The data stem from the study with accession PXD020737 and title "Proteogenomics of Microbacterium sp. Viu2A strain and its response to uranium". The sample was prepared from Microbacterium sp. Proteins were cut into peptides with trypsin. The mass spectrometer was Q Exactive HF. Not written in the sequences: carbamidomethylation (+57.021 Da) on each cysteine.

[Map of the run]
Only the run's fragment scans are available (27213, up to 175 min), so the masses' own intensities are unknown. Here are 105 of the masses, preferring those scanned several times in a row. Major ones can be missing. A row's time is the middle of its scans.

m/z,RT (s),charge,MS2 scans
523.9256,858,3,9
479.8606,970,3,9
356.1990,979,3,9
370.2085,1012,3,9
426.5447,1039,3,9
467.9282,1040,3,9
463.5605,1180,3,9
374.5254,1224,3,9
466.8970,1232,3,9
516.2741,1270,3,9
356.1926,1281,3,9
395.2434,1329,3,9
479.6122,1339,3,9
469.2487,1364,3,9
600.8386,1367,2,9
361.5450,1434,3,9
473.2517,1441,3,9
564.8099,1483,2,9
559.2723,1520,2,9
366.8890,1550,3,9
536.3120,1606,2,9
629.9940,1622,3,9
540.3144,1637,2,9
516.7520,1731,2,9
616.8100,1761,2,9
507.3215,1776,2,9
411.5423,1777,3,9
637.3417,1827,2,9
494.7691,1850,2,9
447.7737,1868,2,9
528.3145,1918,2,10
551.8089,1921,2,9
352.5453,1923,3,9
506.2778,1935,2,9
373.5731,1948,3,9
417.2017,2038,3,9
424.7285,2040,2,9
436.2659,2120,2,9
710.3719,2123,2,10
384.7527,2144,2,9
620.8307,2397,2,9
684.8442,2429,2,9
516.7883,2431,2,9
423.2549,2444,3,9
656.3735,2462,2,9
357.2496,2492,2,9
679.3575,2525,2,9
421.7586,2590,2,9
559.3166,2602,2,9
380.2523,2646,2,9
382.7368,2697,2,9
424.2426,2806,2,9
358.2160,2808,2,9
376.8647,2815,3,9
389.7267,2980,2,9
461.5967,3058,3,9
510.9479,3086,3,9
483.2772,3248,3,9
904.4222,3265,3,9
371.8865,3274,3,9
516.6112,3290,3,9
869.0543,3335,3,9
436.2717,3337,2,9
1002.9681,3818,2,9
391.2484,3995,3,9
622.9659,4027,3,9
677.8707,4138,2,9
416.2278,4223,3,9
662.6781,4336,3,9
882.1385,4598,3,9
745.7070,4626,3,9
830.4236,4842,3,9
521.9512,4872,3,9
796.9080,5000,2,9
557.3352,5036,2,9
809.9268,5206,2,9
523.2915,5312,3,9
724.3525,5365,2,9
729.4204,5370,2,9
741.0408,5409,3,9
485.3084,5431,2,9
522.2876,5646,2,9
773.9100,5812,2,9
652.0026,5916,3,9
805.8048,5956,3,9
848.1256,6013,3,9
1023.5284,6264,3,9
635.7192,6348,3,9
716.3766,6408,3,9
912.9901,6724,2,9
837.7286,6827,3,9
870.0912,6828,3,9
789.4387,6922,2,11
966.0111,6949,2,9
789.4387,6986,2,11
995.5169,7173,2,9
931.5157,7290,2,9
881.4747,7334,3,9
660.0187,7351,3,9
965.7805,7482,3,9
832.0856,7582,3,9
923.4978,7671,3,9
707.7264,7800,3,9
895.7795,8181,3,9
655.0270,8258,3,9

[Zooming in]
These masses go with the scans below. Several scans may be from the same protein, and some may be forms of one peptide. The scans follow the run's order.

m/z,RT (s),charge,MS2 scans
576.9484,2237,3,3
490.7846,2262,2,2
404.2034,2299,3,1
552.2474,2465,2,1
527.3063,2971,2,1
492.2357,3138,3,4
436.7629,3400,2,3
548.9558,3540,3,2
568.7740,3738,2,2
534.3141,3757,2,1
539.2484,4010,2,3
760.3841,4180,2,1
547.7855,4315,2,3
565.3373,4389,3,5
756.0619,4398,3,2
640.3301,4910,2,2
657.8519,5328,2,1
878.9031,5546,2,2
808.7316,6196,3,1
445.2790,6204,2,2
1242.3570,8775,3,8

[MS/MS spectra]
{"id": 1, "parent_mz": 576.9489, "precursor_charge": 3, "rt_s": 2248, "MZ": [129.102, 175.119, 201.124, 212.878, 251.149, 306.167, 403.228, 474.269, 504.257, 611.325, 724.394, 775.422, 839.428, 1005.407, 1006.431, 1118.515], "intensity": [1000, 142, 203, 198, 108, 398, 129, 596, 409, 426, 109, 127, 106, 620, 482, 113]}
Match: RSPYPSSDDIHAVER
Conf.: confident, 99%
Protein: Beta-glucosidase (F6W70_11570, A0AAD3X0G4, Microbacterium maritypicum)
Interpreted peaks:
175.12 y1
403.23 y3
474.27 y4
611.33 y5
306.17 y5(2+)
839.43 y7
504.26 b4
1118.52 b10
251.15 int(IH)

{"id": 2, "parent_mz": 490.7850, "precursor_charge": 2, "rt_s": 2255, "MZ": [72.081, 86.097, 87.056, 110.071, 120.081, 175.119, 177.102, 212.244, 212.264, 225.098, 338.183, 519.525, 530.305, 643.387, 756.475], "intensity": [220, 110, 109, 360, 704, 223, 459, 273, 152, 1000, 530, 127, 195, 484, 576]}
Match: SHLLGANLR
Conf.: confident, 99%
Protein: RNA polymerase sigma factor (NMQ05_08380, A0ACD4BAZ8, Microbacterium maritypicum)
Interpreted peaks:
175.12 y1
530.31 y5
643.39 y6
756.48 y7
225.10 b2
338.18 b3
86.10 imm(L/I)
87.06 imm(N)
110.07 imm(H)

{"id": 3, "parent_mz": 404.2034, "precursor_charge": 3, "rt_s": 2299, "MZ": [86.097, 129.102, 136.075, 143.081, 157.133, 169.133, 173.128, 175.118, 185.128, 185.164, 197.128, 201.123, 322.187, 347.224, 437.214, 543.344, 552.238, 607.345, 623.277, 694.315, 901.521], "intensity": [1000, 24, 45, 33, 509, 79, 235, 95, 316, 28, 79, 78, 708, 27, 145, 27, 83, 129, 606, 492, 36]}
Match: not identified

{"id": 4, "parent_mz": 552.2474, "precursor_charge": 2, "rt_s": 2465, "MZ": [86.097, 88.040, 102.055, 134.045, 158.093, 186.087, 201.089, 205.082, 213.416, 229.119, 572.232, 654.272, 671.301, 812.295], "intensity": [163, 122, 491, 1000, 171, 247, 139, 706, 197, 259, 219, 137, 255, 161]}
Match: NAADAEVVEAD
Conf.: confident, 99%
Protein: UPF0339 protein (F6W70_13280, A0A4Y4BAU2, Microbacterium maritypicum)
Interpreted peaks:
134.05 y1
205.08 y2
186.09 b2
572.23 b6
671.30 b7
654.27 b7-NH3
158.09 a2
201.09 int(AE)
229.12 int(EV)
88.04 imm(D)
102.06 imm(E)

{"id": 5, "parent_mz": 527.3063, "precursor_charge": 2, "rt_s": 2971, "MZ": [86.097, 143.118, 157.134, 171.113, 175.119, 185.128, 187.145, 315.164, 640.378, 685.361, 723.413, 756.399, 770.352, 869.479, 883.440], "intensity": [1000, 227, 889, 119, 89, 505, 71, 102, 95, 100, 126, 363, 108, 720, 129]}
Match: AILADRVPAAG
Conf.: confident, 99%
Protein: SAM-dependent methyltransferase (F6W70_14160, A0AAD3X1M5, Microbacterium maritypicum)
Interpreted peaks:
315.16 y4
685.36 y7
756.40 y8
869.48 y9
185.13 b2
640.38 b6
157.13 a2
86.10 imm(L/I)

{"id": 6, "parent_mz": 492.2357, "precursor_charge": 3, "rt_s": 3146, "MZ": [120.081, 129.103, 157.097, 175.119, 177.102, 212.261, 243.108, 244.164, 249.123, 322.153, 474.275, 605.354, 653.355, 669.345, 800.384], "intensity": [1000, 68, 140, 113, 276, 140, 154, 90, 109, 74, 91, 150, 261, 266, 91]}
Match: VGFEGGQMPLHM(ox)R
Conf.: leaning, 80%
Also possible: VGFEGGQM(ox)PLHMR [doubtful, 5%]
Protein: 50S ribosomal protein L15 (rplO, A0ACD4B4E9, Microbacterium maritypicum)
Interpreted peaks (top candidate):
175.12 y1
322.15 y2
669.35 y5
800.38 y6
157.10 b2
129.10 a2
243.11 int(GGQ)
120.08 imm(F)

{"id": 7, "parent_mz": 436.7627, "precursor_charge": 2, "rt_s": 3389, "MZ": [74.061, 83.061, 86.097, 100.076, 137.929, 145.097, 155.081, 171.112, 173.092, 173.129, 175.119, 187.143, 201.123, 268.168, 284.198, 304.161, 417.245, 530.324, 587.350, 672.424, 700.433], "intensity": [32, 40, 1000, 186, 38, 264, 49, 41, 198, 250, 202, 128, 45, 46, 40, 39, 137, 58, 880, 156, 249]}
Match: ATIGLLER
Conf.: confident, 99%
Protein: Thiolase family protein (NMQ05_08500, A0ACD4BAB6, Microbacterium maritypicum)
Interpreted peaks:
175.12 y1
304.16 y2
417.25 y3
530.32 y4
587.35 y5
700.43 y6
173.09 b2
155.08 b2-H2O
268.17 b3-H2O
145.10 a2
171.11 int(IG)
284.20 int(IGL)
74.06 imm(T)
86.10 imm(L/I)

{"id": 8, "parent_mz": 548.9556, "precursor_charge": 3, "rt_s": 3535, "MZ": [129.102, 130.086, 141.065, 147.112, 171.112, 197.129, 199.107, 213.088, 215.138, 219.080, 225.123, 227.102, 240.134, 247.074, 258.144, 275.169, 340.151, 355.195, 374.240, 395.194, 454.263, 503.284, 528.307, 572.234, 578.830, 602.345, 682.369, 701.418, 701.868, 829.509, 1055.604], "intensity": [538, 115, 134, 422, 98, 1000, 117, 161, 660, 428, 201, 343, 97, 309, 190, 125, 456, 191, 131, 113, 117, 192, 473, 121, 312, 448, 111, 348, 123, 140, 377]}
Match: ELDMTPEKVVEVQK
Conf.: confident, 99%
Protein: RNA polymerase sigma factor (NMQ05_08380, A0ACD4BAZ8, Microbacterium maritypicum)
Interpreted peaks:
147.11 y1
275.17 y2
374.24 y3
503.28 y4
602.35 y5
701.42 y6
829.51 y7
1055.60 y9
528.31 y9(2+)
578.83 y10(2+)
701.87 y12(2+)
129.10 y1-H2O
130.09 y1-NH3
258.14 y2-NH3
225.12 b2-H2O
340.15 b3-H2O
572.23 b5-H2O
215.14 a2
171.11 int(TP-CO)
199.11 int(TP)
219.08 int(DM-CO)
227.10 int(PE)
247.07 int(DM)
355.20 int(PEK)
454.26 int(PEKV)

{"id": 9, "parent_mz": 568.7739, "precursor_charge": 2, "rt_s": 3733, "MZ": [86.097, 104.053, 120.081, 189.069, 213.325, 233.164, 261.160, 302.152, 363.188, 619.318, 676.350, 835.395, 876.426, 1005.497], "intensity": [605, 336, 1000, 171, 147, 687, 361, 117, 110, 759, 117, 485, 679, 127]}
Match: MGLSEPEAFR
Conf.: fairly confident, 90%
Protein: Response regulator (NMQ05_09030, A0ACD4BCA7, Microbacterium maritypicum)
Interpreted peaks:
619.32 y5
835.40 y7
1005.50 y9
189.07 b2
302.15 b3
86.10 imm(L/I)
104.05 imm(M)
120.08 imm(F)

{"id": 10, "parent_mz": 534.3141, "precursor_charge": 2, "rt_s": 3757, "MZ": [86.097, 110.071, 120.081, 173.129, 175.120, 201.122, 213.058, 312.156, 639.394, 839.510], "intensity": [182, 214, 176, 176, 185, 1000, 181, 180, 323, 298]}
Match: DITVLTLHR
Conf.: fairly confident, 85%
Protein: RimK family alpha-L-glutamate ligase (NMQ05_08345, A0ACD4BB04, Microbacterium maritypicum)
Interpreted peaks:
175.12 y1
639.39 y5
839.51 y7
312.16 b3-H2O
201.12 a2
86.10 imm(L/I)
110.07 imm(H)

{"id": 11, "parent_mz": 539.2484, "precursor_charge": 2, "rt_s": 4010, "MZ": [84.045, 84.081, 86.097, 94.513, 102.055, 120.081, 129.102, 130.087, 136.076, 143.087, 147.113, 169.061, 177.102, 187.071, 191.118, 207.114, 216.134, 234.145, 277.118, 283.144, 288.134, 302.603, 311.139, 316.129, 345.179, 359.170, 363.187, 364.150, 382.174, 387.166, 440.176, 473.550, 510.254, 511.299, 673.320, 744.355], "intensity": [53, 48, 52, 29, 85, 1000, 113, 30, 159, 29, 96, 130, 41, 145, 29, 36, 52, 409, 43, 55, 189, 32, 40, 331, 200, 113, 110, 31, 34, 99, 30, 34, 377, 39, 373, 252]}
Match: EGFAYFESK
Conf.: confident, 99%
Protein: Aminopeptidase N (pepN, A0AAD4A065, Microbacterium maritypicum)
Interpreted peaks:
147.11 y1
234.15 y2
363.19 y3
510.25 y4
673.32 y5
744.36 y6
187.07 b2
129.10 y1-H2O
130.09 y1-NH3
216.13 y2-H2O
345.18 y3-H2O
169.06 b2-H2O
316.13 b3-H2O
387.17 b4-H2O
102.06 a1
277.12 int(FE)
283.14 int(YF-CO)
311.14 int(YF)
364.15 int(FES)
382.17 int(FAY)
84.05 imm(E-H2O)
84.08 imm(K-NH3)
120.08 imm(F)
136.08 imm(Y)

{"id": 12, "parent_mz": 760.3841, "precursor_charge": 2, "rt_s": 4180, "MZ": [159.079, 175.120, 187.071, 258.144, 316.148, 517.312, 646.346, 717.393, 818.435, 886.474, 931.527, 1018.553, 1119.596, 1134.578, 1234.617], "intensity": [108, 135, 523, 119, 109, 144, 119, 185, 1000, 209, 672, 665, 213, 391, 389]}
Match: GEVDTSITAELGTAR
Conf.: confident, 99%
Protein: Alpha-ketoacid dehydrogenase subunit beta (F6W70_14765, A0A4Y4B7J1, Microbacterium maritypicum)
Interpreted peaks:
175.12 y1
517.31 y5
646.35 y6
717.39 y7
818.44 y8
931.53 y9
1018.55 y10
1119.60 y11
1234.62 y12
187.07 b2
159.08 a2
258.14 a3
316.15 int(VDT)

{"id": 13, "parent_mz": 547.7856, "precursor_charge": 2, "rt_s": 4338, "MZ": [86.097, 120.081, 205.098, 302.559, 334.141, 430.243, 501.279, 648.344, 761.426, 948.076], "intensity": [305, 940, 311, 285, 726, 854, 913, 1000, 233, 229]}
Match: FGELFAPGTR
Conf.: confident, 99%
Protein: Acetolactate synthase I/II/III large subunit (ilvB, A0A4Y4B804, Microbacterium maritypicum)
Interpreted peaks:
430.24 y4
501.28 y5
648.34 y6
761.43 y7
205.10 b2
334.14 b3
86.10 imm(L/I)
120.08 imm(F)

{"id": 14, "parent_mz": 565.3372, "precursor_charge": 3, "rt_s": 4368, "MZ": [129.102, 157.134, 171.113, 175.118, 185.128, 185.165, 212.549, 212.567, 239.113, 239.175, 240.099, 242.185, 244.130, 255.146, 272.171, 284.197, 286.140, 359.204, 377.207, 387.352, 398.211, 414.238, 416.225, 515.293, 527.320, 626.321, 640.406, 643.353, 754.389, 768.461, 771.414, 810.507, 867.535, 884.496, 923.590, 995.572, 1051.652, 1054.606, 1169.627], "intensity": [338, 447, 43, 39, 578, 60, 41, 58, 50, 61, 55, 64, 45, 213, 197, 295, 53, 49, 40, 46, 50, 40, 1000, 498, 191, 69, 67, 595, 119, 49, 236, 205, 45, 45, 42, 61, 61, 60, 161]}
Match: IAVLKDGLLQQVGSPR
Conf.: confident, 99%
Protein: Sn-glycerol-3-phosphate ABC transporter ATP-binding protein UgpC (ugpC, A0ACD4B422, Microbacterium maritypicum)
Interpreted peaks:
175.12 y1
272.17 y2
359.20 y3
416.23 y4
515.29 y5
643.35 y6
771.41 y7
884.50 y8
1054.61 y10
1169.63 y11
185.13 b2
284.20 b3
640.41 b6
810.51 b8
923.59 b9
1051.65 b10
255.15 y2-NH3
398.21 y4-H2O
626.32 y6-NH3
754.39 y7-NH3
377.21 y7-H2O(2+)
157.13 a2
171.11 int(AV)
242.19 int(LK)
244.13 int(KD)
286.14 int(DGL)
414.24 int(LKDG)

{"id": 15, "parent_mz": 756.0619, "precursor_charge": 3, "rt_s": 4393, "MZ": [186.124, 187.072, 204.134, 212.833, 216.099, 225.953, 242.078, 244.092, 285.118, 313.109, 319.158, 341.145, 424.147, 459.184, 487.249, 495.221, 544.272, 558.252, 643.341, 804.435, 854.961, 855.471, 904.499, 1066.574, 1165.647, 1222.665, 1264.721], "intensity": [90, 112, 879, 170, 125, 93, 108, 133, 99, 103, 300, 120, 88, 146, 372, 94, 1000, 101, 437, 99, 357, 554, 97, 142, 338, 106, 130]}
Match: AN(deam)GSQVTVGVRPEDIVVGPADGK
Conf.: fairly confident, 90%
Protein: Sn-glycerol-3-phosphate ABC transporter ATP-binding protein UgpC (ugpC, A0ACD4B422, Microbacterium maritypicum)
Interpreted peaks:
204.13 y2
319.16 y3
487.25 y5
544.27 y6
643.34 y7
804.44 y16(2+)
854.96 y17(2+)
904.50 y18(2+)
187.07 b2
244.09 b3
459.18 b5
558.25 b6
186.12 y2-H2O
313.11 b4-H2O
216.10 a3
341.15 int(GPAD)

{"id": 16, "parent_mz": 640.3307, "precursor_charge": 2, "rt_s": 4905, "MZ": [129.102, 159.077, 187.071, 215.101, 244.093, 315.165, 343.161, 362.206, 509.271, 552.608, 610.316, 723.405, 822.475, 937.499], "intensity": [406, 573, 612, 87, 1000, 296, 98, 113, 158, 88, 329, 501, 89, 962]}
Match: DAGVDVLTFGGTK
Conf.: confident, 99%
Protein: Low specificity L-threonine aldolase (PWF71_14055, A0AAJ5VA00, Microbacterium maritypicum)
Interpreted peaks:
362.21 y4
509.27 y5
610.32 y6
723.41 y7
822.48 y8
937.50 y9
187.07 b2
244.09 b3
343.16 b4
129.10 y1-H2O
159.08 a2
315.17 a4
215.10 int(VD)

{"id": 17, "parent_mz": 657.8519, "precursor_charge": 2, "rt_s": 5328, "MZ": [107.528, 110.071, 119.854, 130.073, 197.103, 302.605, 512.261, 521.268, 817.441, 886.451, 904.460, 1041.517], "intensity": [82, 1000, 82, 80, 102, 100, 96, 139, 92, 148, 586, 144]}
Match: DRWFLVSHIAA
Conf.: fairly confident, 90%
Protein: DNA starvation/stationary phase protection protein (NMQ05_09340, A0ACD4B1F5, Microbacterium maritypicum)
Interpreted peaks:
817.44 b6
904.46 b7
1041.52 b8
521.27 b8(2+)
886.45 b7-H2O
512.26 b8-H2O(2+)
110.07 imm(H)

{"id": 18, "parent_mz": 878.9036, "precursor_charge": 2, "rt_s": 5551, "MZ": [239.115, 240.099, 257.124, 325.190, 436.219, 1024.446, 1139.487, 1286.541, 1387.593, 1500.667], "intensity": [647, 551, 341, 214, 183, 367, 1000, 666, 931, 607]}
Match: QQITFDECANDLFR
Conf.: fairly confident, 90%
Protein: histidine kinase (F6W70_06040, A0AAD3X433, Microbacterium maritypicum)
Interpreted peaks:
1024.45 y8
1139.49 y9
1286.54 y10
1387.59 y11
1500.67 y12
257.12 b2
239.12 b2-H2O
240.10 b2-NH3

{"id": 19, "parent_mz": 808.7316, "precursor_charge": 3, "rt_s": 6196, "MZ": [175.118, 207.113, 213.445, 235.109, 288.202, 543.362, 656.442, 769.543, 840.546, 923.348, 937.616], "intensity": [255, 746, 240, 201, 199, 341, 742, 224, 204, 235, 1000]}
Match: SFESNPHAGDDGSADPALLAAILR
Conf.: fairly confident, 90%
Protein: SseB family protein (NMQ05_06575, A0ACD4B9T6, Microbacterium maritypicum)
Interpreted peaks:
175.12 y1
288.20 y2
543.36 y5
656.44 y6
937.62 y9
235.11 b2
207.11 a2

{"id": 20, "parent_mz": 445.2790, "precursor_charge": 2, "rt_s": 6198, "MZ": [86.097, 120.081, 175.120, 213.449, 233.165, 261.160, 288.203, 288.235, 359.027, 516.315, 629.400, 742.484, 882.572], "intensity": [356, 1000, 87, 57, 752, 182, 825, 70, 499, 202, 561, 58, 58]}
Match: FLLLDLR
Conf.: confident, 99%
Protein: Acetolactate synthase I/II/III large subunit (ilvB, A0A4Y4B804, Microbacterium maritypicum)
Interpreted peaks:
175.12 y1
288.20 y2
516.32 y4
629.40 y5
742.48 y6
261.16 b2
233.17 a2
86.10 imm(L/I)
120.08 imm(F)

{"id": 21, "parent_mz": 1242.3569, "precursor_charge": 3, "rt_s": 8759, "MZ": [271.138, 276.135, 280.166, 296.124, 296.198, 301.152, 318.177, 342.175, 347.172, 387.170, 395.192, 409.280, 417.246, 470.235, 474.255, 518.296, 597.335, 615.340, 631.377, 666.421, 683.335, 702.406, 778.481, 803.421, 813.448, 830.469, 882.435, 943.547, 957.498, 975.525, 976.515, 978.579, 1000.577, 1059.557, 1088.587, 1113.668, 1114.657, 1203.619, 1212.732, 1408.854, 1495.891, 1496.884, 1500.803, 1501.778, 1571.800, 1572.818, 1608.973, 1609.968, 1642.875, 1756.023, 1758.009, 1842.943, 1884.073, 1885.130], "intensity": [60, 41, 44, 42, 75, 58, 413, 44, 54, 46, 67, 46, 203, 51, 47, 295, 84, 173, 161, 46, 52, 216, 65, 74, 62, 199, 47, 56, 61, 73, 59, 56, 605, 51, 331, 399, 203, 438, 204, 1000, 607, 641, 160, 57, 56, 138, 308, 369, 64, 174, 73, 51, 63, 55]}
Match: SKAQTVSTTAIDPTVAAGAAQFLSPVVLGLQALTVNGK
Conf.: confident, 99%
Protein: DNA starvation/stationary phase protection protein (NMQ05_09340, A0ACD4B1F5, Microbacterium maritypicum)
Interpreted peaks:
318.18 y3
417.25 y4
518.30 y5
631.38 y6
702.41 y7
830.47 y8
943.55 y9
1000.58 y10
1113.67 y11
1212.73 y12
1408.85 y14
1495.89 y15
1608.97 y16
1756.02 y17
1884.07 y18
615.34 b6
803.42 b8
975.53 b10
1088.59 b11
1203.62 b12
1500.80 b15
1571.80 b16
1642.88 b17
301.15 y3-NH3
813.45 y8-NH3
597.34 b6-H2O
957.50 b10-H2O
976.52 b21-H2O(2+)
271.14 int(AAQ)
276.14 int(QF)
296.20 int(PVV)
347.17 int(AQF)
409.28 int(PVVL)
1496.88 y15 13C
1609.97 y16 13C

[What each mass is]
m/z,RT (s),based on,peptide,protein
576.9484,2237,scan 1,RSPYPSSDDIHAVER,Beta-glucosidase (A0AAD3X0G4)
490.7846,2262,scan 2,SHLLGANLR,RNA polymerase sigma factor (A0ACD4BAZ8)
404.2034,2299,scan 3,unlabelled,-
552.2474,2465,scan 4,NAADAEVVEAD,UPF0339 protein (A0A4Y4BAU2)
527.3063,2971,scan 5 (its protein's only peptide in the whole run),AILADRVPAAG,SAM-dependent methyltransferase (A0AAD3X1M5) (rests on one peptide)
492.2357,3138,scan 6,VGFEGGQMPLHM(ox)R (site uncertain),rplO
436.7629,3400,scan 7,ATIGLLER,Thiolase family protein (A0ACD4BAB6)
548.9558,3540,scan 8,ELDMTPEKVVEVQK,RNA polymerase sigma factor (A0ACD4BAZ8)
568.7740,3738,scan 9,MGLSEPEAFR,Response regulator (A0ACD4BCA7)
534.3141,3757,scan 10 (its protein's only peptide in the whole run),DITVLTLHR,RimK family alpha-L-glutamate ligase (A0ACD4BB04) (rests on one peptide)
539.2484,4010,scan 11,EGFAYFESK,pepN
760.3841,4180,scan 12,GEVDTSITAELGTAR,Alpha-ketoacid dehydrogenase subunit beta (A0A4Y4B7J1)
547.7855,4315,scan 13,FGELFAPGTR,ilvB
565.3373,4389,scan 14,IAVLKDGLLQQVGSPR,ugpC
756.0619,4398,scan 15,AN(deam)GSQVTVGVRPEDIVVGPADGK,ugpC
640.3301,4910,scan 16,DAGVDVLTFGGTK,Low specificity L-threonine aldolase (A0AAJ5VA00)
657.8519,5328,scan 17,DRWFLVSHIAA,DNA starvation/stationary phase protection protein (A0ACD4B1F5)
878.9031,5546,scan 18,QQITFDECANDLFR,histidine kinase (A0AAD3X433)
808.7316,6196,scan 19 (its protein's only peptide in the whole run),SFESNPHAGDDGSADPALLAAILR,SseB family protein (A0ACD4B9T6) (rests on one peptide)
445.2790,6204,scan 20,FLLLDLR,ilvB
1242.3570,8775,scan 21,SKAQTVSTTAIDPTVAAGAAQFLSPVVLGLQALTVNGK,DNA starvation/stationary phase protection protein (A0ACD4B1F5)

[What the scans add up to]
- Scans 2 and 8: 2 peptides of RNA polymerase sigma factor (NMQ05_08380, A0ACD4BAZ8, Microbacterium maritypicum). These scans cover residues 177-185 and 286-299 of its 412 residues.
- Scans 13 and 20: 2 peptides of Acetolactate synthase I/II/III large subunit (ilvB, A0A4Y4B804, Microbacterium maritypicum). These scans cover residues 281-290 and 525-531 of its 549 residues.
- Scans 14 and 15: 2 peptides of Sn-glycerol-3-phosphate ABC transporter ATP-binding protein UgpC (ugpC, A0ACD4B422, Microbacterium maritypicum). These scans cover residues 206-221 and 270-292 of its 367 residues.
- Scans 17 and 21: 2 peptides of DNA starvation/stationary phase protection protein (NMQ05_09340, A0ACD4B1F5, Microbacterium maritypicum). These scans cover residues 2-39 and 151-161 of its 161 residues.